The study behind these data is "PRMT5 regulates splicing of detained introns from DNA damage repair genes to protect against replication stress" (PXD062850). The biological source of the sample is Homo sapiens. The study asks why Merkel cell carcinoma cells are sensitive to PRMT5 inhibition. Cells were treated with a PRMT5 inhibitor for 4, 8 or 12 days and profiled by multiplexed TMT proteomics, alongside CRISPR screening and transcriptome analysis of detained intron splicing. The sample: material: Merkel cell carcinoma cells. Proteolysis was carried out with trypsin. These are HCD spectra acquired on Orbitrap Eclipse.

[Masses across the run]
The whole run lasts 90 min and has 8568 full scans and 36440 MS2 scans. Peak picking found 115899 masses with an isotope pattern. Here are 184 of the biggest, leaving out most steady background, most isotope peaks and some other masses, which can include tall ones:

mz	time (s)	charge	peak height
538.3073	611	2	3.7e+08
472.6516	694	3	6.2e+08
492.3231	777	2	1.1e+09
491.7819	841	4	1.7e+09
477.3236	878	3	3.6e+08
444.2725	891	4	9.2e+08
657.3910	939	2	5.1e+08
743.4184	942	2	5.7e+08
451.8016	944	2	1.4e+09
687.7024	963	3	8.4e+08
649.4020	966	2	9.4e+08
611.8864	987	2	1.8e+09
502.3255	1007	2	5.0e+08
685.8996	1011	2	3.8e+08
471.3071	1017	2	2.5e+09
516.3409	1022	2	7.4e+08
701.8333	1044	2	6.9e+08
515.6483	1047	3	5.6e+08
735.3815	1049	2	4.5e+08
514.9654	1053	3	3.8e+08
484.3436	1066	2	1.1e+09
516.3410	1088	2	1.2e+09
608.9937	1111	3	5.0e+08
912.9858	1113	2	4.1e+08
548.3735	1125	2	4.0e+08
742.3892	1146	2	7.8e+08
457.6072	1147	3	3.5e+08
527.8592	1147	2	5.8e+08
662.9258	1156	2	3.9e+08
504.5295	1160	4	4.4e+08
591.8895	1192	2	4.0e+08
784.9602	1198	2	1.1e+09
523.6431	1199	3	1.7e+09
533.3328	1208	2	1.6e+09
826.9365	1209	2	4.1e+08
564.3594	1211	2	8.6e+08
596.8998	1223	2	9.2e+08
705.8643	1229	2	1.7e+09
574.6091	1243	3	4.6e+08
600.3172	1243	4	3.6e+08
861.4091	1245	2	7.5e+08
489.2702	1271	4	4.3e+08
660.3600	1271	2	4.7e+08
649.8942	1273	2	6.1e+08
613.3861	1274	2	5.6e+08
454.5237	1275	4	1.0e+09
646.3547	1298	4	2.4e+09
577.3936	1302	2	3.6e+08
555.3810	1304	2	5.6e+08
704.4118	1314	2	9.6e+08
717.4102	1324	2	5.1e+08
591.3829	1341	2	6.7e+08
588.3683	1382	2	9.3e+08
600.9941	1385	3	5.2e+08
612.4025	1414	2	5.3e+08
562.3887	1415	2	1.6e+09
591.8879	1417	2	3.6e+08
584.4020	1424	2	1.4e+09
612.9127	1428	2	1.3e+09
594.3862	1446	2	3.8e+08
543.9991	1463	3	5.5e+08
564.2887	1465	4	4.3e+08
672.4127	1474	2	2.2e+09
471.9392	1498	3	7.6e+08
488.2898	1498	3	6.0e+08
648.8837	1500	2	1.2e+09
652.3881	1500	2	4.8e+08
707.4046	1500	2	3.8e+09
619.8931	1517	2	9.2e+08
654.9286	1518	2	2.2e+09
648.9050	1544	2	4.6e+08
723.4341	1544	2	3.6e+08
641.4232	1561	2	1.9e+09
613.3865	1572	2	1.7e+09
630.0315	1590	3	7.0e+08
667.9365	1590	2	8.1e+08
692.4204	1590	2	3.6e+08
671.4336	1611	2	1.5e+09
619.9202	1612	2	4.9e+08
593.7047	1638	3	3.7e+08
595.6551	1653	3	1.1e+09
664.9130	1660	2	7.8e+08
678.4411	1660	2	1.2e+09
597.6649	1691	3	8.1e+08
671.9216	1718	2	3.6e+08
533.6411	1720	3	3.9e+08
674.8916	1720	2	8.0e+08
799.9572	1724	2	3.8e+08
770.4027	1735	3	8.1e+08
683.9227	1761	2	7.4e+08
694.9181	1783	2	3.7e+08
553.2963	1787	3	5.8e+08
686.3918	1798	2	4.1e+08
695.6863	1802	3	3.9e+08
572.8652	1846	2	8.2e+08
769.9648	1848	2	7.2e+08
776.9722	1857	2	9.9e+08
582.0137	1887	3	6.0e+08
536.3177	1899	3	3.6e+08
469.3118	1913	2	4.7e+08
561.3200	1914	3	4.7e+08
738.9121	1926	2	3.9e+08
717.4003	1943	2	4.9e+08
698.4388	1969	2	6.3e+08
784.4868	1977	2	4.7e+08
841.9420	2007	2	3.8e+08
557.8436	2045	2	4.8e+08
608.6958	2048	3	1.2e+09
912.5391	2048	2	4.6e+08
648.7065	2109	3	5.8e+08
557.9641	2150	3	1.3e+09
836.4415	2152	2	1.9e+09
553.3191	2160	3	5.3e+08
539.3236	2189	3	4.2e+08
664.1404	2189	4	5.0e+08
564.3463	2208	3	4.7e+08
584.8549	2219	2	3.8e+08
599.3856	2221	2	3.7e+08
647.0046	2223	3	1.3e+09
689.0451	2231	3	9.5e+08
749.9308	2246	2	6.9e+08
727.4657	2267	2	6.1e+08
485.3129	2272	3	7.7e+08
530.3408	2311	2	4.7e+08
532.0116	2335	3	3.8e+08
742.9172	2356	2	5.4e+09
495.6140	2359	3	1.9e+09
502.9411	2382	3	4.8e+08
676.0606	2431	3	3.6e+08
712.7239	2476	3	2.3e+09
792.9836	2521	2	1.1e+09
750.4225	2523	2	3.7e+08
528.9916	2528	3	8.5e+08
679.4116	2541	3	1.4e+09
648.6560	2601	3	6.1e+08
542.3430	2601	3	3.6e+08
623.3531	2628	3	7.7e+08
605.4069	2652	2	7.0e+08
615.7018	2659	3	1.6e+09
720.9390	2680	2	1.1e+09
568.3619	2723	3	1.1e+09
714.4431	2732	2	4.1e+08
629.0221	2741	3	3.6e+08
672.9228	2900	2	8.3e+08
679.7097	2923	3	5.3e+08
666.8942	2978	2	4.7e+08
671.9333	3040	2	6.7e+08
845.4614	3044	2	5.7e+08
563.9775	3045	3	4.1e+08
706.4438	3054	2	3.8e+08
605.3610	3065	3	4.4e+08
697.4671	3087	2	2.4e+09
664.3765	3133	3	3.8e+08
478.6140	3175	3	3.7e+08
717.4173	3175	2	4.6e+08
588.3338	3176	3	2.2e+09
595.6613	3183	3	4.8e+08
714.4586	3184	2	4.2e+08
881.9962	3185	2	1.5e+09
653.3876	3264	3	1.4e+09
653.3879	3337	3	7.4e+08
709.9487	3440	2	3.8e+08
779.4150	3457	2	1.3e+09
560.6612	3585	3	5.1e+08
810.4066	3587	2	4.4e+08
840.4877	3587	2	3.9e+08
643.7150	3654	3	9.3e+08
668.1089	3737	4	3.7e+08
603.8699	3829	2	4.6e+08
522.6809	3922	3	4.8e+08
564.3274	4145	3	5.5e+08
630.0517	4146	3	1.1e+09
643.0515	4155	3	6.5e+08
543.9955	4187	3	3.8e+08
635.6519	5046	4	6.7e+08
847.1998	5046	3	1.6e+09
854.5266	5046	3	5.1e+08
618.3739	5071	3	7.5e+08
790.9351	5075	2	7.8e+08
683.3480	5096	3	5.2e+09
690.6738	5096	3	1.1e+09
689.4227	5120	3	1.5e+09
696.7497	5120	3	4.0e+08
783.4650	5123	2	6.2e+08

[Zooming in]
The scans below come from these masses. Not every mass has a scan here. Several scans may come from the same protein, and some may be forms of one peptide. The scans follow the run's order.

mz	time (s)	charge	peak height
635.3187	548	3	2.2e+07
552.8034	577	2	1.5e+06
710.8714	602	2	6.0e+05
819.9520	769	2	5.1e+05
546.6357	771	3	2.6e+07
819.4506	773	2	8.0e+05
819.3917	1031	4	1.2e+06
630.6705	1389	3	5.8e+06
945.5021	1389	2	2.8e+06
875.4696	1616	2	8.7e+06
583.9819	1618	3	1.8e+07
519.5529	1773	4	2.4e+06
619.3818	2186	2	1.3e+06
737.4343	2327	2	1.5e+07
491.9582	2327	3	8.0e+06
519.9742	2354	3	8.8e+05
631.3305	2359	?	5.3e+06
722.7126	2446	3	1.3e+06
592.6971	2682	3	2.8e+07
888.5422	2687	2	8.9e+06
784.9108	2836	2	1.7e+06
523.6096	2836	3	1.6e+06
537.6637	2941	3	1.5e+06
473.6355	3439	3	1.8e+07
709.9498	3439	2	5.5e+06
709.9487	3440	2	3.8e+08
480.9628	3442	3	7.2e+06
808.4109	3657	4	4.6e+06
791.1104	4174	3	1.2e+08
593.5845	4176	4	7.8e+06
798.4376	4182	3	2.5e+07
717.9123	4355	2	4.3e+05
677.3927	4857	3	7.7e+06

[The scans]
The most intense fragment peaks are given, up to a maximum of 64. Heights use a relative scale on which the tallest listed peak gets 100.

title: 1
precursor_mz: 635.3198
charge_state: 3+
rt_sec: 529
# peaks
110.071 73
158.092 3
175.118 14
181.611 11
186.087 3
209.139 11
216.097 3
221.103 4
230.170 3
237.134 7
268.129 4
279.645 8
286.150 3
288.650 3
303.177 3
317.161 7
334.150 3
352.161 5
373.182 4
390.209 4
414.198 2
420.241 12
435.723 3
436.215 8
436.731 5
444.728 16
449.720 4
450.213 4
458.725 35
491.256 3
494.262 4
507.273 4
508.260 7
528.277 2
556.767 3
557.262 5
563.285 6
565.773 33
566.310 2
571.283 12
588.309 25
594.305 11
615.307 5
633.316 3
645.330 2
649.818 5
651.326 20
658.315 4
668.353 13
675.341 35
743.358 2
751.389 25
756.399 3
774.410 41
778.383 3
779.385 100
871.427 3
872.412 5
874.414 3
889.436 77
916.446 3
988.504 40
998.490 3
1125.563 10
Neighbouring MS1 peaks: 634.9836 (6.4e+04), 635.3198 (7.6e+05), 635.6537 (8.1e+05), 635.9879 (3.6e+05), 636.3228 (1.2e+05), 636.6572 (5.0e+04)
Peak labels: y1 +R 175.12, y2 +Q 303.18, y3 +S 390.21, y4 +T 491.26, y5 +P 588.31, y6 +S 675.34, y7 +V 774.41, y8 +D 889.44, y9 +V 988.50, y10 +H 1125.56, y10^2+ 563.29, b1 +[TMTpro]-D 420.24, b2 +S 507.27, b3 +S 594.31, b4 +G 651.33, b5 +Q 779.39, b6 +H 916.45, b6^2+ 458.73, b7^2+ +V 508.26, b8^2+ +D 565.77, b9^2+ +V 615.31, y1-NH3 158.09, y2-NH3 286.15, y3-NH3 373.18, y5-NH3 571.28, y6-NH3 658.32, y7-H2O 756.40, y8-H2O 871.43, y8-NH3 872.41, y8-H2O^2+ 436.22, b4-H2O 633.32, b6-H2O^2+ 449.72, b6-NH3^2+ 450.21, b7-NH3 998.49, b8-H2O^2+ 556.77, b8-NH3^2+ 557.26, b10-H2O^2+ 649.82, a3 566.31, a5 751.39, internal-GQ 186.09, internal-HV-CO 209.14, internal-SQ 216.10, internal-HV 237.13, internal-HVD 352.16, internal-PTSQ 414.20, imm(H) 110.07
First choice: [TMTpro]-DSSGQHVDVSPTSQR 0.99
Protein: Aconitate hydratase, mitochondrial (ACO2, Q99798)

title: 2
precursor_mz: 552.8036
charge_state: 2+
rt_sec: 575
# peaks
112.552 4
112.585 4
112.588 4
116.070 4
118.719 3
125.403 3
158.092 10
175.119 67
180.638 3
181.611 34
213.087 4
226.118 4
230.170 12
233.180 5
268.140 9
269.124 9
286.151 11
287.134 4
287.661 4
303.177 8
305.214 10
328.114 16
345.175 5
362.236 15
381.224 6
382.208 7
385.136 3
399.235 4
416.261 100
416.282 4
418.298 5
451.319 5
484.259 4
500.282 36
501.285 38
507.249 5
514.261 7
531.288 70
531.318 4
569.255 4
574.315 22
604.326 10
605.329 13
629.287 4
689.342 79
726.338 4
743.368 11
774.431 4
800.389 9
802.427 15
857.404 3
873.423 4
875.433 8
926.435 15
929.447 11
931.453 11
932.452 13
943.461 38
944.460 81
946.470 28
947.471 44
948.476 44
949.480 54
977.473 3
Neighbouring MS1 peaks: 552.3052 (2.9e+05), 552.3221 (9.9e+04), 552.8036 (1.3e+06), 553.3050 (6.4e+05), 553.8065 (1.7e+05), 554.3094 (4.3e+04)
Peak labels: y1 +R 175.12, y2 +Q 303.18, y3 +L 416.26, y4 +D 531.29, y6 +PD 743.37, b1 +[TMTpro]-G 362.24, b3 +PD 574.32, b4 +D 689.34, b5 +L 802.43, y1-NH3 158.09, y2-NH3 286.15, y3-NH3 399.24, y4-NH3 514.26, y5-NH3 629.29, y6-NH3 726.34, a5 774.43, internal-PDD 328.11, internal-PDDLQ 569.26, intact tag 305.21
First choice: [TMTpro]-GPDDLQR 0.98
Protein: NAD(+) hydrolase SARM1 (SARM1, Q6SZW1)

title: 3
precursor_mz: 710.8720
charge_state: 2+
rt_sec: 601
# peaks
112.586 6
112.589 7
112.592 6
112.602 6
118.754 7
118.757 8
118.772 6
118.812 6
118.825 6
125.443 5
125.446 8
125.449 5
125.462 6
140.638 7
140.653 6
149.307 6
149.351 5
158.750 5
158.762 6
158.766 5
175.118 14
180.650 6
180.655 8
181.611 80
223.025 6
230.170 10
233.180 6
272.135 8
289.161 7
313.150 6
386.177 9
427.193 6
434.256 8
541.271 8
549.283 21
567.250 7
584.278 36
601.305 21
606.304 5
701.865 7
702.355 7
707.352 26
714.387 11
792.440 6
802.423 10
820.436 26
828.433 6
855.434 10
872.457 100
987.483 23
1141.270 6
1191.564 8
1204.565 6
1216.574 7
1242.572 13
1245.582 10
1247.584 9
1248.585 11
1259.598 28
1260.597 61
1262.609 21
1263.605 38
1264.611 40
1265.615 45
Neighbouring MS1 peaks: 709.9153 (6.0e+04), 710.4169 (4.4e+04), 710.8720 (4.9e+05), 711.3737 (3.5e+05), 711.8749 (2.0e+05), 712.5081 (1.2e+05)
Peak labels: y1 +R 175.12, y2 +N 289.16, y5 +PTN 601.31, y6 +L 714.39, y8 +GT 872.46, y9 +D 987.48, b1 +[TMTpro]-E 434.26, b2 +D 549.28, b3 +G 606.30, b4 +T 707.35, b5 +L 820.44, y2-NH3 272.14, y3-NH3 386.18, y5-NH3 584.28, y8-NH3 855.43, b5-H2O 802.42, a5 792.44, parent-H2O^2+ 701.87, parent-NH3^2+ 702.36, internal-PTN 313.15, internal-PTNN 427.19
First choice: [TMTpro]-EDGTLPTNNR 0.99
Protein: Testis-expressed protein 10 (TEX10, Q9NXF1)

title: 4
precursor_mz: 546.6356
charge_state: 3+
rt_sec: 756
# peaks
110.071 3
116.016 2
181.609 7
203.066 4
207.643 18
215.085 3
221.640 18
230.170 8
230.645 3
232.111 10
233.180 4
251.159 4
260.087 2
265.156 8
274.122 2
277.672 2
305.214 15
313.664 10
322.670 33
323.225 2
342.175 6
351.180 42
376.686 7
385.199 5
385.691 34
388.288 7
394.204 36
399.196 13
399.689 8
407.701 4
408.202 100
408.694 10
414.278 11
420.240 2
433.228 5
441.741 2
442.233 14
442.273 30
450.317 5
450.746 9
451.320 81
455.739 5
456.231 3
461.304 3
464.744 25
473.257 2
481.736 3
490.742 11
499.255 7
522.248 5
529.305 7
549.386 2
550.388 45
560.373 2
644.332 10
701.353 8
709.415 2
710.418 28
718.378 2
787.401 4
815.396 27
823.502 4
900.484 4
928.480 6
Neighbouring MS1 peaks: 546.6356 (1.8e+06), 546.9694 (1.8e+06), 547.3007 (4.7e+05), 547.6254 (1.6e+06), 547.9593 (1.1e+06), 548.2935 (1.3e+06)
Peak labels: y1 +K[TMTpro] 451.32, y2 +V 550.39, y3 +C[Carbamidomethyl] 710.42, y4 +L 823.50, b1 +[TMTpro]-H 442.27, b1^2+ 221.64, b2 +S 529.31, b2^2+ 265.16, b3 +D 644.33, b3^2+ 322.67, b4 +G 701.35, b4^2+ 351.18, b5 +N 815.40, b5^2+ 408.20, b6 +L 928.48, b6^2+ 464.74, b3-H2O^2+ 313.66, b4-H2O^2+ 342.18, b5-H2O^2+ 399.20, b5-NH3^2+ 399.69, b6-H2O^2+ 455.74, b6-NH3^2+ 456.23, a1 414.28, a5 787.40, a6 900.48, internal-SD 203.07, internal-SDG 260.09, internal-LC[Carbamidomethyl] 274.12, imm(H) 110.07, intact tag 305.21
First choice: [TMTpro]-HSDGNLC[Carbamidomethyl]VK[TMTpro] 0.99
Protein: Signal recognition particle 9 kDa protein (SRP9, P49458)

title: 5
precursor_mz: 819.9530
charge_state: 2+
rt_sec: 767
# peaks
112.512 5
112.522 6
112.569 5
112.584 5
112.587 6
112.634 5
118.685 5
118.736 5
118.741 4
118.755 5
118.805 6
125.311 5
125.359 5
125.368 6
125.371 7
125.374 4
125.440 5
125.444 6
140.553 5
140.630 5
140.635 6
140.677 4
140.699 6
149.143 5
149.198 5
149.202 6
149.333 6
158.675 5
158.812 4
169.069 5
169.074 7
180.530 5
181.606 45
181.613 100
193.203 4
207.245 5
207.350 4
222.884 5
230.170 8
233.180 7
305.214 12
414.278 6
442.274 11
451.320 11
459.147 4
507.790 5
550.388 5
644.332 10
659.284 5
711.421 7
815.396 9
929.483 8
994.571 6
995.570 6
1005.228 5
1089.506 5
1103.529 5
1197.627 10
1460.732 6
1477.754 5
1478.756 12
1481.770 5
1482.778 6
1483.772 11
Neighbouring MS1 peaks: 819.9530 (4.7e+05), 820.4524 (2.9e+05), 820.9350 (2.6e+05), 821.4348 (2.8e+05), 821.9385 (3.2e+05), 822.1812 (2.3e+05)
Peak labels: y1 +K[TMTpro] 451.32, y2 +V 550.39, y6 994.57, b1 +[TMTpro]-H 442.27, b3 +SD 644.33, b5 +GN 815.40, a1 414.28, intact tag 305.21, y6 iso1 995.57
First choice: [TMTpro]-HSDGNLC[Carbamidomethyl]VK[TMTpro] with an M+1 precursor 0.70
Protein: Signal recognition particle 9 kDa protein (SRP9, P49458), if the peptide is right

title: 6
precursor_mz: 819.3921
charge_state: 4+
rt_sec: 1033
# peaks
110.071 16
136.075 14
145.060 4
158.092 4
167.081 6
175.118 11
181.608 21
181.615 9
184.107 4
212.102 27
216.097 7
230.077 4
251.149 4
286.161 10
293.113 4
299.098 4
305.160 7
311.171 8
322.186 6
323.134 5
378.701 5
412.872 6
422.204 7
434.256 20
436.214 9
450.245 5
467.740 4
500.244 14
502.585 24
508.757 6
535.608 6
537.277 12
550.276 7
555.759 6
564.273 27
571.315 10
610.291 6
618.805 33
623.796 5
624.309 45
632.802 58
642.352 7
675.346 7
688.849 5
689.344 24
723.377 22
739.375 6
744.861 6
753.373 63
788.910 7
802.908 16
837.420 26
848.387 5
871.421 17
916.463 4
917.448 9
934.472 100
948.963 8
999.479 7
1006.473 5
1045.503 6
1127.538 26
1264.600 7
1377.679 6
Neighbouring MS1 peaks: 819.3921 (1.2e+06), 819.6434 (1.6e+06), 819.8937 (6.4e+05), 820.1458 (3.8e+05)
Peak labels: y1 +R 175.12, y2 +F 322.19, y3 +Q 450.25, y4 +S 537.28, y5 +S 624.31, y6 +V 723.38, y7 +N 837.42, y8 +P 934.47, y8^2+ 467.74, b1 +[TMTpro]-E 434.26, b2 +H 571.32, b2^2+ 286.16, b3 +A 642.35, b4^2+ +N 378.70, b5 +D 871.42, b5^2+ 436.21, b6 +Q 999.48, b6^2+ 500.24, b7 +Q 1127.54, b7^2+ 564.27, b8 +H 1264.60, b8^2+ 632.80, b8^3+ 422.20, b9 +I 1377.68, b9^2+ 689.34, b10^2+ +Q 753.37, b10^3+ 502.59, b11^2+ +V 802.91, b11^3+ 535.61, b13^2+ +YE 948.96, b14^2+ +N[Deamidated] 1006.47, y1-NH3 158.09, y2-NH3 305.16, y8-H2O 916.46, y8-NH3 917.45, y9-NH3 1045.50, b4-NH3 739.38, b7-NH3^2+ 555.76, b8-H2O^2+ 623.80, b10-NH3^2+ 744.86, internal-GS 145.06, internal-PN-CO 184.11, internal-PN 212.10, internal-SQ 216.10, internal-ND 230.08, internal-HI 251.15, internal-YE 293.11, internal-PNV 311.17, imm(H) 110.07, imm(Y) 136.08
First choice: [TMTpro]-EHANDQQHIQVYEN[Deamidated]GGSQPNVSSQFR 0.90
Protein: Testis-expressed protein 10 (TEX10, Q9NXF1)

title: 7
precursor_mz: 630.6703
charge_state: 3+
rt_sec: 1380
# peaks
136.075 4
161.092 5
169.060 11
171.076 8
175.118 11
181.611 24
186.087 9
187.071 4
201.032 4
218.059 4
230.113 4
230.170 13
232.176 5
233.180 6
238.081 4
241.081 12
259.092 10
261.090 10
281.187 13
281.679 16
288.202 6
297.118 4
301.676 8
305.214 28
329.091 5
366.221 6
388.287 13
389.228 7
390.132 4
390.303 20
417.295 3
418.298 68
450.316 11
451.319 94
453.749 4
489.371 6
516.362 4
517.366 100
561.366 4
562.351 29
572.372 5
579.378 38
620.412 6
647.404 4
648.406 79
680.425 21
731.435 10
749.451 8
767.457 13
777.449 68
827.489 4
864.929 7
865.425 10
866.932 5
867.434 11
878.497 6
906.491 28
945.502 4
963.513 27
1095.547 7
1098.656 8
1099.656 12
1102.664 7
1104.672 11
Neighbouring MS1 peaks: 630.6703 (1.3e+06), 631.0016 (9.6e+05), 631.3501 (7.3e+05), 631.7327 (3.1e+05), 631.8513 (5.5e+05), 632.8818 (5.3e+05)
Peak labels: y1 +K[TMTpro] 451.32, y2 +Q 579.38, y3 +T 680.43, y4 +S 767.46, b1 +[TMTpro]-I 418.30, b2 +V 517.37, b3 +M 648.41, b4 +E 777.45, b5 +E 906.49, b6 +G 963.51, y2-H2O 561.37, y2-NH3 562.35, y2-NH3^2+ 281.68, y4-H2O 749.45, y7-H2O 1095.55, b6-H2O 945.50, a1 390.30, a2 489.37, a3 620.41, a5 878.50, internal-EG-H2O 169.06, internal-EG 187.07, internal-GC[Carbamidomethyl] 218.06, internal-TQ 230.11, internal-EE-H2O 241.08, internal-EE 259.09, internal-ME 261.09, internal-MEE 390.13, intact tag 305.21
First choice: [TMTpro]-IVMEEGC[Carbamidomethyl]STQK[TMTpro] 0.99
Protein: DNA-directed RNA polymerase I subunit RPA2 (POLR1B, Q9H9Y6)

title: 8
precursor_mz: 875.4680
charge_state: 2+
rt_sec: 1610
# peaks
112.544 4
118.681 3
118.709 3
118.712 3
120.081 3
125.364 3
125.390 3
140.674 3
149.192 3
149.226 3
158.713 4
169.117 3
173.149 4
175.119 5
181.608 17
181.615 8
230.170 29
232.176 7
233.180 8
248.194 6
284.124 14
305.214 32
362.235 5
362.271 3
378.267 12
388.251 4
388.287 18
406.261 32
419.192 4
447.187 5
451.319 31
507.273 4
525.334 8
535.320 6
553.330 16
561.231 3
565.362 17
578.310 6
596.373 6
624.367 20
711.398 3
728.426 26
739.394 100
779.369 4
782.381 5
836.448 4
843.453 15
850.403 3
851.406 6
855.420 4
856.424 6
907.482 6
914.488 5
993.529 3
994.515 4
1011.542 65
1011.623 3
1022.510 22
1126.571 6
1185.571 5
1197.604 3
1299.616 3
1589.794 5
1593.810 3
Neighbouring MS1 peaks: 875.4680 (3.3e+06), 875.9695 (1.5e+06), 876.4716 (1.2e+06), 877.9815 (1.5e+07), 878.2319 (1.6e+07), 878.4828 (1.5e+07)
Peak labels: y1 +K[TMTpro] 451.32, y2 +N 565.36, y3 +Y 728.43, y4 +D 843.45, y5 +A 914.49, y6 +P 1011.54, y7 +D 1126.57, y8 +A 1197.60, b1 +[TMTpro]-T 406.26, b2 +F 553.33, b3 +A 624.37, b4 +D 739.39, b5 +P 836.45, b6 +A 907.48, b7 +D 1022.51, b8 +Y 1185.57, b9 +N 1299.62, y3-NH3 711.40, y6-H2O 993.53, y6-NH3 994.52, b2-H2O 535.32, a1 378.27, a2 525.33, a3 596.37, internal-ADP 284.12, internal-PADY 447.19, internal-PADYN 561.23, imm(F) 120.08, intact tag 305.21
First choice: [TMTpro]-TFADPADYNK[TMTpro] 0.99
Protein: Aconitate hydratase, mitochondrial (ACO2, Q99798)

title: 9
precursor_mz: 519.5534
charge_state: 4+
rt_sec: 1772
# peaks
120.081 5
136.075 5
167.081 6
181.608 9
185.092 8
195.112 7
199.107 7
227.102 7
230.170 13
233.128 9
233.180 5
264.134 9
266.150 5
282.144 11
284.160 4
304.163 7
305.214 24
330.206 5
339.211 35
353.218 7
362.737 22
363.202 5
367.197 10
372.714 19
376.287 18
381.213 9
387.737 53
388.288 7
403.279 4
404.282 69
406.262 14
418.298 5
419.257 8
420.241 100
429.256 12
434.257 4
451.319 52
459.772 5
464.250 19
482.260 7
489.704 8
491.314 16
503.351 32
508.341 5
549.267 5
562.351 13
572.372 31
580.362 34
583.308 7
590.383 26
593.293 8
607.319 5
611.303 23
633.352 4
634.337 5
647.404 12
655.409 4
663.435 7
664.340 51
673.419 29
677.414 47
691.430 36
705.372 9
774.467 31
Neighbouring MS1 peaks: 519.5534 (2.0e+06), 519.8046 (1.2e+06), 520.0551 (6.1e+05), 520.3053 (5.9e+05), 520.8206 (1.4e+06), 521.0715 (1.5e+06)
Peak labels: y1 +K[TMTpro] 451.32, y2 +E 580.36, y3 +P 677.41, y3^2+ 339.21, y4 +P 774.47, y4^2+ 387.74, b1 +[TMTpro]-V 404.28, b2 +V 503.35, b3 +S 590.38, b4 +T 691.43, y2-H2O 562.35, y3-H2O^2+ 330.21, b3-H2O 572.37, b4-H2O 673.42, a1 376.29, a4 663.44, internal-PS-H2O 167.08, internal-PS 185.09, internal-PP 195.11, internal-TP 199.11, internal-EP 227.10, internal-PPS-H2O 264.13, internal-PSV-H2O 266.15, internal-PPS 282.14, internal-PSV 284.16, internal-PPSV 381.21, internal-PPSVT 482.26, internal-PPSVTE 611.30, intact tag 305.21
First choice: [TMTpro]-VVSTPPSVTEPPEK[TMTpro] 0.99
Protein: A-kinase anchor protein 1, mitochondrial (AKAP1, Q92667)

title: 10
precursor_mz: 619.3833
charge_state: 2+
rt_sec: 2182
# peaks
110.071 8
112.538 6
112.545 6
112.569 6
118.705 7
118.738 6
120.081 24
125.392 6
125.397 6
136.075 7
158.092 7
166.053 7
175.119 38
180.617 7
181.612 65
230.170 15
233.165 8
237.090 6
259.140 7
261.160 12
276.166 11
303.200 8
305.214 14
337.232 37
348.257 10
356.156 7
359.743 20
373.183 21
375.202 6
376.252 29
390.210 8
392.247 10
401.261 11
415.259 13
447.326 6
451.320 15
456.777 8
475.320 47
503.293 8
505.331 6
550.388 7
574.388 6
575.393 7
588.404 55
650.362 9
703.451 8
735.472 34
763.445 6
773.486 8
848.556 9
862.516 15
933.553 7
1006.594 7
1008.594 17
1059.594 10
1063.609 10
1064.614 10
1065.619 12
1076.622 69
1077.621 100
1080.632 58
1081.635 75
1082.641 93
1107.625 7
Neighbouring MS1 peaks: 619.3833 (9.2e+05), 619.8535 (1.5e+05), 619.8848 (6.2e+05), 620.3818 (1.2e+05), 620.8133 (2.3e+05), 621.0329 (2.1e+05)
Peak labels: y1 +R 175.12, y2 +T 276.17, y3 +N 390.21, y4 +I 503.29, y5 +F 650.36, y6 +I 763.45, y7 +V 862.52, b1 +[TMTpro]-A 376.25, b2 +V 475.32, b3 +I 588.40, b4 +F 735.47, b5 +I 848.56, y1-NH3 158.09, y2-NH3 259.14, y3-NH3 373.18, a1 348.26, a2 447.33, internal-FIN 375.20, imm(F) 120.08, intact tag 305.21
First choice: [TMTpro]-AVIFINTR 0.50 / [TMTpro]-AVIFLNTR 0.50
The sequence fits with Ile and with Leu.
Protein: Eukaryotic initiation factor 4A-I (EIF4A1, P60842) (or a close relative)

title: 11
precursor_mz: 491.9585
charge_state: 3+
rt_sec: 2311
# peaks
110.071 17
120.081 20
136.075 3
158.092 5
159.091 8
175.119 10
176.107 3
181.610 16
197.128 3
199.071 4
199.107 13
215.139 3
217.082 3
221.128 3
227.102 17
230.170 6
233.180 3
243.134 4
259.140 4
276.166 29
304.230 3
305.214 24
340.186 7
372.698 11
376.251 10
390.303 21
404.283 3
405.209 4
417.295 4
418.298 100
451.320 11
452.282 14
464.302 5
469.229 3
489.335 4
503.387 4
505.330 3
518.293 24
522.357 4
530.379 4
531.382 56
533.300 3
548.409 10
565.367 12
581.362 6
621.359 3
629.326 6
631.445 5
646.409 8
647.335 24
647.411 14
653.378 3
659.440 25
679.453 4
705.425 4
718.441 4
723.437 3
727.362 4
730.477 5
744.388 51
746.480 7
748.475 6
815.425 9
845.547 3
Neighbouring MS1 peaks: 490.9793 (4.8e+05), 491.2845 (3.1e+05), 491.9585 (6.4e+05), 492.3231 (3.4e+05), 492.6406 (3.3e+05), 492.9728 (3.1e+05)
Peak labels: y1 +R 175.12, y2 +T 276.17, y3 +E 405.21, y4 +L 518.29, y5 +E 647.34, y6 +P 744.39, y6^2+ 372.70, y7 +A 815.43, b1 +[TMTpro]-L 418.30, b2 +L 531.38, b3 +Q 659.44, b4 +A 730.48, y1-NH3 158.09, y2-NH3 259.14, y5-H2O 629.33, y6-NH3 727.36, a1 390.30, a2 503.39, a3 631.45, internal-PE-CO 199.11, internal-EL-CO 215.14, internal-PE 227.10, internal-EL 243.13, internal-PEL 340.19, internal-PELE 469.23, intact tag 305.21
First choice: [TMTpro]-LLQAPELETR 0.99
Protein: NAD(+) hydrolase SARM1 (SARM1, Q6SZW1)

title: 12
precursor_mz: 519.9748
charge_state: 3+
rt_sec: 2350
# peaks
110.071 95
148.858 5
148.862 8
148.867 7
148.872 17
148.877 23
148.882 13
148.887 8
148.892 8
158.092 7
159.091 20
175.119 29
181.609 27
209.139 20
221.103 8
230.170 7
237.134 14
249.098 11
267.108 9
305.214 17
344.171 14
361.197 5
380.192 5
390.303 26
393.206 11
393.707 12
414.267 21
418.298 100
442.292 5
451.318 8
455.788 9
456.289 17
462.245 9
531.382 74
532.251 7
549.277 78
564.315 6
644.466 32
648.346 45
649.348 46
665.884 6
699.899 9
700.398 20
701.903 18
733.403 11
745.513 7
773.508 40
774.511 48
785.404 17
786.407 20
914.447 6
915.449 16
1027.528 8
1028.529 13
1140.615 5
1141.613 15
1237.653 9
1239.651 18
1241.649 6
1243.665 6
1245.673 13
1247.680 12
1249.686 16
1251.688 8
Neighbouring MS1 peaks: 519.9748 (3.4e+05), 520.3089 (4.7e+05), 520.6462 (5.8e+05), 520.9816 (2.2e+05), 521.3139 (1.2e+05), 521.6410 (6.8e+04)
Peak labels: y1 +R 175.12, y2 +W 361.20, y3 +T 462.25, y4 +S 549.28, y5 +V 648.35, y6 +H 785.40, y6^2+ 393.21, y7 +E 914.45, y8 +L 1027.53, y9 +I 1140.62, b1 +[TMTpro]-I 418.30, b2 +I 531.38, b3 +L 644.47, b4 +E 773.51, b5^2+ +H 455.79, y1-NH3 158.09, y2-NH3 344.17, y4-NH3 532.25, a1 390.30, a4 745.51, internal-HV-CO 209.14, internal-HV 237.13, internal-EH-H2O 249.10, internal-EH 267.11, internal-LEH 380.19, imm(H) 110.07, imm(W) 159.09, intact tag 305.21
First choice: [TMTpro]-IILEHVSTWR 0.99
Protein: COMM domain-containing protein 9 (COMMD9, Q9P000)

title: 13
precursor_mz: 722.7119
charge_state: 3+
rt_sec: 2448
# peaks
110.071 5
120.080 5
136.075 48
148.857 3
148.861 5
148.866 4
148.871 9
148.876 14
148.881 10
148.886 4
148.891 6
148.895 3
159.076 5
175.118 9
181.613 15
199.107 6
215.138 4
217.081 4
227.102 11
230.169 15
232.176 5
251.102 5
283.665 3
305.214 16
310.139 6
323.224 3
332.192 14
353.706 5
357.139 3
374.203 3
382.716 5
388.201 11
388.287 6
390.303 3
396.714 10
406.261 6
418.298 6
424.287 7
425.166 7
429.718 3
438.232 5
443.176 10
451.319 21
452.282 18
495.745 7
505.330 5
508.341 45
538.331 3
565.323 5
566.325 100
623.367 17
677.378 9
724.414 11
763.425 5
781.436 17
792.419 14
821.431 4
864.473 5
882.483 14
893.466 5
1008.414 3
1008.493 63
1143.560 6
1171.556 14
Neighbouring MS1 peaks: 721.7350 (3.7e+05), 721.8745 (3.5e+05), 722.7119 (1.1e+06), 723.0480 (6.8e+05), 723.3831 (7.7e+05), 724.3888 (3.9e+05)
Peak labels: y1 +K[TMTpro] 451.32, y2 +G 508.34, y3 +D 623.37, y4 +T 724.41, y5 +G 781.44, y6 +T 882.48, b1 +[TMTpro]-F 452.28, b2 +N 566.33, b4 +PE 792.42, b5 +T 893.47, b6 +D 1008.49, b7 +Y 1171.56, y4-H2O^2+ 353.71, y5-H2O 763.43, y6-H2O 864.47, a1 424.29, a2 538.33, a7 1143.56, internal-TG 159.08, internal-PE-CO 199.11, internal-LT 215.14, internal-TD 217.08, internal-PE 227.10, internal-PETD 443.18, imm(F) 120.08, imm(Y) 136.08, intact tag 305.21
First choice: [TMTpro]-FNPETDYLTGTDGK[TMTpro] 0.99
Protein: Aconitate hydratase, mitochondrial (ACO2, Q99798)

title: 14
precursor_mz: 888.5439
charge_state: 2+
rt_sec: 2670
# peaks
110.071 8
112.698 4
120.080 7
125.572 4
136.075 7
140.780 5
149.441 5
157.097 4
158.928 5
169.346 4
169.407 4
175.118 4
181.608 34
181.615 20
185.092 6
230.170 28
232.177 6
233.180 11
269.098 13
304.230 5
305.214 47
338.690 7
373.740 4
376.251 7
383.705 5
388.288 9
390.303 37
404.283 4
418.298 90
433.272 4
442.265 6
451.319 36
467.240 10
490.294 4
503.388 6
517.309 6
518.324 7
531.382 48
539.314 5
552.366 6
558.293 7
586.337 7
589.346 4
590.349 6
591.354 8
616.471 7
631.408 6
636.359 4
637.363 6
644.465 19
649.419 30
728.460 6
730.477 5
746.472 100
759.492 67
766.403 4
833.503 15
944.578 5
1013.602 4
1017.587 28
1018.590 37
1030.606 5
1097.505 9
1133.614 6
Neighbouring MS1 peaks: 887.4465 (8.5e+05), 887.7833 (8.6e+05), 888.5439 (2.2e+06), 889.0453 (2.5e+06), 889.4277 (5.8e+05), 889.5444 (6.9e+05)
Peak labels: y1 +K[TMTpro] 451.32, y2 +T 552.37, y3 +P 649.42, y4 +P 746.47, y5 +S 833.50, y7 +PS 1017.59, b1 +[TMTpro]-L 418.30, b2 +L 531.38, b3 +L 644.47, b4 +D 759.49, b7 +PSS 1030.61, y3-H2O 631.41, y4-H2O 728.46, y8-NH3^2+ 558.29, a1 390.30, a2 503.39, a3 616.47, internal-PS-CO 157.10, internal-PS 185.09, intact tag 305.21
First choice: [TMTpro]-LLLDPSSPPTK[TMTpro] 0.99
Protein: Ragulator complex protein LAMTOR1 (LAMTOR1, Q6IAA8)

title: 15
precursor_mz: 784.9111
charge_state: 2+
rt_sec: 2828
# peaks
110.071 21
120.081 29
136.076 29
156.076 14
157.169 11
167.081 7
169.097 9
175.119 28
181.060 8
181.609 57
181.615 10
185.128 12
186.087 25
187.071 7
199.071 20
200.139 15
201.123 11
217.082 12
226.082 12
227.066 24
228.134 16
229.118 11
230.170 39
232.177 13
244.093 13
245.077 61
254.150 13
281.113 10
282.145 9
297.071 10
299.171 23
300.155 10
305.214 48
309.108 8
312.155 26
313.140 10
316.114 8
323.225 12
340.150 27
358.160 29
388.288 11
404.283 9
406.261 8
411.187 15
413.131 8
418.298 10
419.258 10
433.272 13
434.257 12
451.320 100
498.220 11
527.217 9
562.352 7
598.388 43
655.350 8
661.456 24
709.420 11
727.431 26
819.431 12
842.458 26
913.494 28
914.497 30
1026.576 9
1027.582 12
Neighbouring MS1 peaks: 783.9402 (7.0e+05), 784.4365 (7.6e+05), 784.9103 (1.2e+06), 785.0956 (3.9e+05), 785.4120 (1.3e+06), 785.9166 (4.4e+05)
Peak labels: y1 +K[TMTpro] 451.32, y2 +F 598.39, y3 +E 727.43, y4 +D 842.46, y5 +A 913.49, y6 +L 1026.58, b2 +ED 245.08, b3 +I 358.16, y3-H2O 709.42, b2-H2O 227.07, b3-H2O 340.15, b4-H2O 411.19, a2 217.08, internal-IAN 299.17, internal-DIA 300.16, internal-ADE 316.11, imm(F) 120.08, intact tag 305.21, y5 iso1 914.50, y6 iso1 1027.58
First choice: EDIANLADEFK[TMTpro] 0.99
Protein: Aconitate hydratase, mitochondrial (ACO2, Q99798)

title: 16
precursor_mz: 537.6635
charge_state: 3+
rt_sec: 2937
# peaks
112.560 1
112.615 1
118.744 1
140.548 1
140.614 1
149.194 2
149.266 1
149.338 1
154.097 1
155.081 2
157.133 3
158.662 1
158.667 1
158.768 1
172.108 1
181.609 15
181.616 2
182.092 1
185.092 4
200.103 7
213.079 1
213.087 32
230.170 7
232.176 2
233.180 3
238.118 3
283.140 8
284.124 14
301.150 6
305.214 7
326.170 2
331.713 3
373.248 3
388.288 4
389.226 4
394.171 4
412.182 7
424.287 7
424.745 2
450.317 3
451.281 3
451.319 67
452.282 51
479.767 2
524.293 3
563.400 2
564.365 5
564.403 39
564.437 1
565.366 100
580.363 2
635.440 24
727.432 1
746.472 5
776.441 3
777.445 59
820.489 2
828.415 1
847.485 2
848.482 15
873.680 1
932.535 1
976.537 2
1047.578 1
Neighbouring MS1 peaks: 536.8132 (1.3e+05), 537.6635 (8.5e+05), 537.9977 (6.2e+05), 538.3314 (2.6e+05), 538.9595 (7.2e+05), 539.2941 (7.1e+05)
Peak labels: y1 +K[TMTpro] 451.32, y2 +L 564.40, y3 +A 635.44, b1 +[TMTpro]-F 452.28, b2 +L 565.37, b4 +PD 777.45, b5 +A 848.48, b6 +Q 976.54, b7 +A 1047.58, y4-NH3 746.47, y6-NH3 932.54, a1 424.29, a5 820.49, internal-AQ-CO 172.11, internal-PD-CO 185.09, internal-AQ 200.10, internal-PD 213.09, internal-PDA 284.12, internal-LPD 326.17, internal-PDAQ 412.18, intact tag 305.21
First choice: [TMTpro]-FLPDAQALK[TMTpro] 0.99
Protein: Ubiquitin carboxyl-terminal hydrolase 34 (USP34, Q70CQ2)

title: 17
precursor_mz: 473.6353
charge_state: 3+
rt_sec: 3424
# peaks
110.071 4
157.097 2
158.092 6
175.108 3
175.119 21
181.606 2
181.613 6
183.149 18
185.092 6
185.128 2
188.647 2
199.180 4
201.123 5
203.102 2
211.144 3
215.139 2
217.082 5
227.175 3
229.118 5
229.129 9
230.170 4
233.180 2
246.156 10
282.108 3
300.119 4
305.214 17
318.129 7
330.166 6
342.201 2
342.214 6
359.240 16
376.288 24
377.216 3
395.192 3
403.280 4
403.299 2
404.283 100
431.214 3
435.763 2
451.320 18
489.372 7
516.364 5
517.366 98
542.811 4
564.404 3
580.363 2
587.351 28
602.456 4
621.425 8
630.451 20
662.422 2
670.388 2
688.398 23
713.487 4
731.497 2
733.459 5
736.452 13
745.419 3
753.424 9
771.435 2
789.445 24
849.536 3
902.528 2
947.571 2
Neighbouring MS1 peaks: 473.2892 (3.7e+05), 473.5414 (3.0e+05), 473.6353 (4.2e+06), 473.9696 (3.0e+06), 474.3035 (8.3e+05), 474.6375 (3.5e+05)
Peak labels: y1 +R 175.12, y2 +A 246.16, y3 +L 359.24, y5 +DL 587.35, y6 +T 688.40, y7 +T 789.45, y8 +I 902.53, b1 +[TMTpro]-V 404.28, b2 +L 517.37, b3 +I 630.45, b4 +T 731.50, b6 +TD 947.57, y1-NH3 158.09, y2-NH3 229.13, y3-NH3 342.21, y6-H2O 670.39, y7-H2O 771.44, b4-H2O 713.49, a1 376.29, a2 489.37, a3 602.46, internal-TT-CO 175.11, internal-TT-H2O 185.09, internal-LA 185.13, internal-LI-CO 199.18, internal-DL-CO 201.12, internal-TT 203.10, internal-IT 215.14, internal-TD 217.08, internal-LI 227.18, internal-DL 229.12, internal-TTD-H2O 300.12, internal-TTD 318.13, internal-TDL 330.17, internal-DLL 342.20, internal-ITTD 431.21, intact tag 305.21
First choice: [TMTpro]-VLITTDLLAR 0.99
Protein: Eukaryotic initiation factor 4A-I (EIF4A1, P60842) (or a close relative)

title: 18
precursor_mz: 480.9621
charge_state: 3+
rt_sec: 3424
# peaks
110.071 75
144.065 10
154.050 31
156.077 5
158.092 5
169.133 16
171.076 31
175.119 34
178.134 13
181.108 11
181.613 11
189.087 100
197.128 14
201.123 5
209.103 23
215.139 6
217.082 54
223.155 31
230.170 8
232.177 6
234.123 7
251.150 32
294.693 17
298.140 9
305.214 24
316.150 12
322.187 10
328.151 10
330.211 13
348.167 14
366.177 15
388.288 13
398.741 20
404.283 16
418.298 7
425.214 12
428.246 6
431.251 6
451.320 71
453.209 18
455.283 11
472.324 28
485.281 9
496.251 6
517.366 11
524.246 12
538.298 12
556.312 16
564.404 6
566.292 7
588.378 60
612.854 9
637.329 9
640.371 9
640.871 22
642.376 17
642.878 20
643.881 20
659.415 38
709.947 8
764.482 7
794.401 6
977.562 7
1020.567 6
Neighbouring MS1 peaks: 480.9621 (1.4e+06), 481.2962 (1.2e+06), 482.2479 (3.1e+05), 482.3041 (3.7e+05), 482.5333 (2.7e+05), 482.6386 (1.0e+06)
Peak labels: y1 +R 175.12, y4 +LLA 472.32, b1 +[TMTpro]-V 404.28, b2 +L 517.37, y1-NH3 158.09, y7-NH3 794.40, y9-NH3 1020.57, intact tag 305.21
First choice: [TMTpro]-VLITTDLLAR and a sodium ion in place of a proton (+21.982 Da), position not fixed by the fragments 0.40
Protein: Eukaryotic initiation factor 4A-I (EIF4A1, P60842) (or a close relative), if the peptide is right

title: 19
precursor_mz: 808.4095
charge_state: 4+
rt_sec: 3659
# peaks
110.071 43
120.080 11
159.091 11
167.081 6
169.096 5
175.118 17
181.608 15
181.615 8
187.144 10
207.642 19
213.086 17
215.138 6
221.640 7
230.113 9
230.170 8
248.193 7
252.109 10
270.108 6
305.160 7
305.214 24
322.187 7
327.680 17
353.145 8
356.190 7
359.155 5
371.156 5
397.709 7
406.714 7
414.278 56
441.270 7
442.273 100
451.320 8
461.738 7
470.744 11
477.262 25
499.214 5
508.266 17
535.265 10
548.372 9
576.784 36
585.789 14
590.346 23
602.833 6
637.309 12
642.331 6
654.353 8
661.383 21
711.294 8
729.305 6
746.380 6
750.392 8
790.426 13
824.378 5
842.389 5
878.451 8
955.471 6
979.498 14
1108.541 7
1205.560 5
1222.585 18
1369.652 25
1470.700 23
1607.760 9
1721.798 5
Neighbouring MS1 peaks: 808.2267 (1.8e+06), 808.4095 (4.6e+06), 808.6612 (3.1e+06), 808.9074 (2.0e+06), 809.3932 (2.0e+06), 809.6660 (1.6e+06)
Peak labels: y1 +R 175.12, y2 +F 322.19, y3 +W 508.27, y4 +E 637.31, y5 +I 750.39, y6 +Q 878.45, y7 +T 979.50, y8 +E 1108.54, y9 +N 1222.59, y10 +F 1369.65, y11 +T 1470.70, y12 +H 1607.76, y13 +N 1721.80, b1 +[TMTpro]-H 442.27, b1^2+ 221.64, b3 +PN[Deamidated] 654.35, b3^2+ 327.68, b4^2+ +G 356.19, b5^2+ +T 406.71, b6^2+ +Q 470.74, b7^2+ +E 535.27, b8^2+ +T 585.79, b9^2+ +I 642.33, y2-NH3 305.16, y9-NH3 1205.56, b5-H2O^2+ 397.71, b6-H2O^2+ 461.74, b8-H2O^2+ 576.78, a1 414.28, internal-TI-CO 187.14, internal-PN[Deamidated] 213.09, internal-TI 215.14, internal-TQ 230.11, internal-NH 252.11, internal-PN[Deamidated]G 270.11, internal-TQE 359.16, internal-PN[Deamidated]GT 371.16, internal-PN[Deamidated]GTQ 499.21, imm(H) 110.07, imm(F) 120.08, imm(W) 159.09, intact tag 305.21
First choice: [TMTpro]-HPN[Deamidated]GTQETILLNHTFNETQIEWFR 0.98
Protein: Aconitate hydratase, mitochondrial (ACO2, Q99798)

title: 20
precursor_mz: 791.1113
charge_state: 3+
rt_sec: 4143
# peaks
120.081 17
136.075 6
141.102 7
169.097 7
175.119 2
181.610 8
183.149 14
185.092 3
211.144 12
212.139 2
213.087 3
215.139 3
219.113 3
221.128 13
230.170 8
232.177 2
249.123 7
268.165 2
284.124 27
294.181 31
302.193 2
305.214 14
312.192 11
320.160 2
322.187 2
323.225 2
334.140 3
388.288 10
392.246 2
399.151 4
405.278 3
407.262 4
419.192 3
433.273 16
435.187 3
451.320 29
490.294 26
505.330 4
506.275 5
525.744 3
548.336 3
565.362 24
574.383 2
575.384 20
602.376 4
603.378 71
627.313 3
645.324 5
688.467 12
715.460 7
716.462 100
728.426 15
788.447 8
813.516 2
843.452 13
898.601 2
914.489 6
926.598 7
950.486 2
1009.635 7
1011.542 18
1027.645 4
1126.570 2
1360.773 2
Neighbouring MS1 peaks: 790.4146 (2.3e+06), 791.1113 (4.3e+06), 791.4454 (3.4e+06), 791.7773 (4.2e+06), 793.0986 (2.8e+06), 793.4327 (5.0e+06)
Against scan 8, this peptide measures about 621.39 Da heavier. Recurring here: scan 8's y1, y2, y3, y4, y5, y6 and y7. Shifted by that mass: that scan's b1 to 1027.65 (b7 here), b4 to 1360.77 (b10 here).
Peak labels: y1 +K[TMTpro] 451.32, y2 +N 565.36, y3 +Y 728.43, y4 +D 843.45, y5 +A 914.49, y6 +P 1011.54, y6^2+ 506.28, y7 +D 1126.57, b1 +[TMTpro]-Q 433.27, b2 +G 490.29, b3 +L 603.38, b4 +L 716.46, b5 +P 813.52, b6 +L 926.60, b7 +T 1027.65, b10 +FAD 1360.77, y2-NH3 548.34, b7-H2O 1009.64, a1 405.28, a3 575.38, a4 688.47, a6 898.60, internal-PA-CO 141.10, internal-PA 169.10, internal-LP-CO 183.15, internal-DP-CO 185.09, internal-LP 211.14, internal-DP 213.09, internal-LT 215.14, internal-FA 219.11, internal-TF-CO 221.13, internal-TF 249.12, internal-ADP 284.12, internal-PLT-H2O 294.18, internal-PLT 312.19, internal-TFA 320.16, internal-FAD 334.14, internal-DPAD 399.15, internal-TFAD 435.19, internal-PLTFAD 645.32, imm(F) 120.08, imm(Y) 136.08, intact tag 305.21
First choice: [TMTpro]-QGLLPLTFADPADYNK[TMTpro] 0.99
Protein: Aconitate hydratase, mitochondrial (ACO2, Q99798)

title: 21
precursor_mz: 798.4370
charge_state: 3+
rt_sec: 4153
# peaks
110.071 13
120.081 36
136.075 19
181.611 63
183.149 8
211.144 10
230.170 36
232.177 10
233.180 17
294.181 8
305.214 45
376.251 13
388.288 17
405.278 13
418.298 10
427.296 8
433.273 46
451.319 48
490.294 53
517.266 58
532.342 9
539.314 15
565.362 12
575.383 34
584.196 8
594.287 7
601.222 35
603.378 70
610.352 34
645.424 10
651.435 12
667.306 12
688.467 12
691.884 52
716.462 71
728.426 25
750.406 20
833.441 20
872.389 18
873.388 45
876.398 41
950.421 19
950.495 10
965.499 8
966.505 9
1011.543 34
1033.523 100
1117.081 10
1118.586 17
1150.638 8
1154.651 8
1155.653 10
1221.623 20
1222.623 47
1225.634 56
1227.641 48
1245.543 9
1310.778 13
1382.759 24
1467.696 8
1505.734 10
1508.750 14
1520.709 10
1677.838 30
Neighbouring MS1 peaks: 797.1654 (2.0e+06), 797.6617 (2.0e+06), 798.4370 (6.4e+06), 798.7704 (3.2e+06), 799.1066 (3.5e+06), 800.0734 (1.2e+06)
Against scan 20, the neutral mass is about 21.98 Da heavier. The peaks in common include that scan's b1, b2, b3, b4, y1, y2, y3 and y6. Moved by the same mass: scan 20's b10 to 1382.76.
Peak labels: y1 +K[TMTpro] 451.32, y2 +N 565.36, y3 +Y 728.43, y6 +PAD 1011.54, y10 1467.70, y12 +PL 1677.84, b1 +[TMTpro]-Q 433.27, b2 +G 490.29, b3 +L 603.38, b4 +L 716.46, b10 1382.76, a1 405.28, a3 575.38, a4 688.47, internal-PLTFAD[Cation:Na] 667.31, imm(F) 120.08, imm(Y) 136.08, intact tag 305.21
First choice: [TMTpro]-QGLLPLTFADPADYNK[TMTpro] plus a sodium ion in place of a proton (+21.982 Da), site not determined 0.90
Protein: Aconitate hydratase, mitochondrial (ACO2, Q99798)

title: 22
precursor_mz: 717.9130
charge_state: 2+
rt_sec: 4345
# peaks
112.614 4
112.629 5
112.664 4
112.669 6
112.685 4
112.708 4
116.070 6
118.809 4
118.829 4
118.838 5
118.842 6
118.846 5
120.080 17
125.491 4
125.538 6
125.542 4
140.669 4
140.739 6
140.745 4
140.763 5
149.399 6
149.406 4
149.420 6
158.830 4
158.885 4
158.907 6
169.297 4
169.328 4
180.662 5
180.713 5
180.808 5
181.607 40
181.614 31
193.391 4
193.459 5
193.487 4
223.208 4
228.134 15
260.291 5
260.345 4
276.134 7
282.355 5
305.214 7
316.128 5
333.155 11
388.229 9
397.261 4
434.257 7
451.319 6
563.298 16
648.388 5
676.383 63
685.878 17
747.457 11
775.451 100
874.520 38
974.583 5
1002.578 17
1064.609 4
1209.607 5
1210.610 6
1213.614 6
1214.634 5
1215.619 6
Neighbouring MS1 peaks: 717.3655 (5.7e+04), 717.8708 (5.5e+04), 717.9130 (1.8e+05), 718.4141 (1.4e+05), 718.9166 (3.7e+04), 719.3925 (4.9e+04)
Peak labels: y1 +P 116.07, b1 +[TMTpro]-E 434.26, b2 +E 563.30, b3 +L 676.38, b4 +V 775.45, b5 +V 874.52, b6 +Q 1002.58, a3 648.39, a4 747.46, a6 974.58, internal-VQ 228.13, internal-QF 276.13, internal-QFG 333.16, imm(F) 120.08, intact tag 305.21
First choice: [TMTpro]-EELVVQFGIP 0.99
Protein: Ragulator complex protein LAMTOR1 (LAMTOR1, Q6IAA8)

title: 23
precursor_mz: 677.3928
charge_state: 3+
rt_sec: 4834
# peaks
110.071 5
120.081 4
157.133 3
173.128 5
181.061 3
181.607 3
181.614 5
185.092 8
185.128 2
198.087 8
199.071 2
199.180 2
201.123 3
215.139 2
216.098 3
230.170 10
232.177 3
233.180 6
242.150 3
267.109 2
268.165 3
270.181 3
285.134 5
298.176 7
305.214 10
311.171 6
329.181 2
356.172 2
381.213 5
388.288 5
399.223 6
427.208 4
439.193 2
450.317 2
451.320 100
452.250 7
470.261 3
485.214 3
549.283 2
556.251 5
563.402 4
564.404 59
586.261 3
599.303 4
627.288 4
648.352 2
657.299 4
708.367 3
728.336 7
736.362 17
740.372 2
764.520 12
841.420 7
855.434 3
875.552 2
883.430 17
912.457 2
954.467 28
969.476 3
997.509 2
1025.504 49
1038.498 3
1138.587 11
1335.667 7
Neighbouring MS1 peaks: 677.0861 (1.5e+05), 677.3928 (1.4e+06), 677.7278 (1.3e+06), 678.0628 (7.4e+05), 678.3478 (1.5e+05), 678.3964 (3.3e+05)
Peak labels: y1 +K[TMTpro] 451.32, y2 +L 564.40, y4 +SL 764.52, b2 +[Acetyl]-AA 185.09, b3 +L 298.18, b4 +T 399.22, b5 +A 470.26, b6 +E 599.30, b7 +H 736.36, b8 +F 883.43, b9 +A 954.47, b10 +A 1025.50, b11 +L 1138.59, y5-NH3 875.55, b4-H2O 381.21, b5-H2O 452.25, b13-H2O 1335.67, a3 270.18, a7 708.37, a8 855.43, a10 997.51, internal-AL-CO 157.13, internal-SL-CO 173.13, internal-AL 185.13, internal-QS-H2O 198.09, internal-SL 201.12, internal-LT 215.14, internal-QS 216.10, internal-LQ 242.15, internal-EH 267.11, internal-HF 285.13, internal-LQS-H2O 311.17, internal-LQS 329.18, internal-HFA 356.17, internal-HFAA 427.21, internal-TAEH 439.19, internal-AEHF 485.21, imm(H) 110.07, imm(F) 120.08, intact tag 305.21
First choice: [Acetyl]-AALTAEHFAALQSLLK[TMTpro] 0.99
Protein: COMM domain-containing protein 9 (COMMD9, Q9P000)

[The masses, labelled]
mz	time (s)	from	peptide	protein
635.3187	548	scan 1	[TMTpro]-DSSGQHVDVSPTSQR	ACO2
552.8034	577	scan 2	[TMTpro]-GPDDLQR	SARM1
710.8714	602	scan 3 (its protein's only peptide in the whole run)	[TMTpro]-EDGTLPTNNR	TEX10 (rests on one peptide)
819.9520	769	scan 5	[TMTpro]-HSDGNLC[Carbamidomethyl]VK[TMTpro] with an M+1 precursor (uncertain)	SRP9, if the peptide is right
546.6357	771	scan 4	[TMTpro]-HSDGNLC[Carbamidomethyl]VK[TMTpro]	SRP9
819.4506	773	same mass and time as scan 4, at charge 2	[TMTpro]-HSDGNLC[Carbamidomethyl]VK[TMTpro]	SRP9
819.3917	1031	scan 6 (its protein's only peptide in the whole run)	[TMTpro]-EHANDQQHIQVYEN[Deamidated]GGSQPNVSSQFR	TEX10 (rests on one peptide)
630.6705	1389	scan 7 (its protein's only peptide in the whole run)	[TMTpro]-IVMEEGC[Carbamidomethyl]STQK[TMTpro]	POLR1B (rests on one peptide)
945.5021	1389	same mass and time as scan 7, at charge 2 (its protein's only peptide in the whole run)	[TMTpro]-IVMEEGC[Carbamidomethyl]STQK[TMTpro]	POLR1B (rests on one peptide)
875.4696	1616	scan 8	[TMTpro]-TFADPADYNK[TMTpro]	ACO2
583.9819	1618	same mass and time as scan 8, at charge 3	[TMTpro]-TFADPADYNK[TMTpro]	ACO2
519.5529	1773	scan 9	[TMTpro]-VVSTPPSVTEPPEK[TMTpro]	AKAP1
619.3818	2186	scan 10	[TMTpro]-AVIFINTR (I or L uncertain)	EIF4A1 (or a close relative)
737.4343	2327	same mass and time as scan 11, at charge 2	[TMTpro]-LLQAPELETR	SARM1
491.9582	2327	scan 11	[TMTpro]-LLQAPELETR	SARM1
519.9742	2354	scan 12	[TMTpro]-IILEHVSTWR	COMMD9
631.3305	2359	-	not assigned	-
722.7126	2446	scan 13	[TMTpro]-FNPETDYLTGTDGK[TMTpro]	ACO2
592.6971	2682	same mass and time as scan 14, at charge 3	[TMTpro]-LLLDPSSPPTK[TMTpro]	LAMTOR1
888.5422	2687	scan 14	[TMTpro]-LLLDPSSPPTK[TMTpro]	LAMTOR1
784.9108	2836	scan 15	EDIANLADEFK[TMTpro]	ACO2
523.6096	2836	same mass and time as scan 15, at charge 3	EDIANLADEFK[TMTpro]	ACO2
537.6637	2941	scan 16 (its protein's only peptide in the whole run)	[TMTpro]-FLPDAQALK[TMTpro]	USP34 (rests on one peptide)
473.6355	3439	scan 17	[TMTpro]-VLITTDLLAR	EIF4A1 (or a close relative)
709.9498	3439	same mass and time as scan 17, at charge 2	[TMTpro]-VLITTDLLAR	EIF4A1 (or a close relative)
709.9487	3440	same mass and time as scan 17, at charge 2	[TMTpro]-VLITTDLLAR	EIF4A1 (or a close relative)
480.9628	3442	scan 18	[TMTpro]-VLITTDLLAR and a sodium ion in place of a proton (+21.982 Da), position not fixed by the fragments (only a guess)	EIF4A1 (or a close relative), if the peptide is right
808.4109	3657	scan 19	[TMTpro]-HPN[Deamidated]GTQETILLNHTFNETQIEWFR	ACO2
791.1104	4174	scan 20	[TMTpro]-QGLLPLTFADPADYNK[TMTpro]	ACO2
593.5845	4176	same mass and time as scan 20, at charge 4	[TMTpro]-QGLLPLTFADPADYNK[TMTpro]	ACO2
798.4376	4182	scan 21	[TMTpro]-QGLLPLTFADPADYNK[TMTpro], carrying a sodium ion in place of a proton (+21.982 Da) at an undetermined site	ACO2
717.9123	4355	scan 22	[TMTpro]-EELVVQFGIP	LAMTOR1
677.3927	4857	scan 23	[Acetyl]-AALTAEHFAALQSLLK[TMTpro]	COMMD9

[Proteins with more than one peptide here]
- Scans 1, 8, 13, 15, 19, 20 and 21: 6 peptides of Aconitate hydratase, mitochondrial (ACO2, Q99798). These scans cover residues 313-323, 507-520, 550-564, 702-717 and 744-767 of its 780 residues.
- Scans 2 and 11: 2 peptides of NAD(+) hydrolase SARM1 (SARM1, Q6SZW1). These scans cover residues 132-141 and 323-329 of its 724 residues.
- Scans 3 and 6: 2 peptides of Testis-expressed protein 10 (TEX10, Q9NXF1). These scans cover residues 46-55 and 271-296 of its 929 residues.
- Scans 10 and 17: 2 peptides of Eukaryotic initiation factor 4A-I (EIF4A1, P60842). These scans cover residues 275-282 and 325-334 of its 406 residues. Each could also come from a close relative. Scan 18 may belong here too.
- Scans 12 and 23: 2 peptides of COMM domain-containing protein 9 (COMMD9, Q9P000). These scans cover residues 2-17 and 101-110 of its 198 residues.
- Scans 14 and 22: 2 peptides of Ragulator complex protein LAMTOR1 (LAMTOR1, Q6IAA8). These scans cover residues 21-31 and 152-161 of its 161 residues.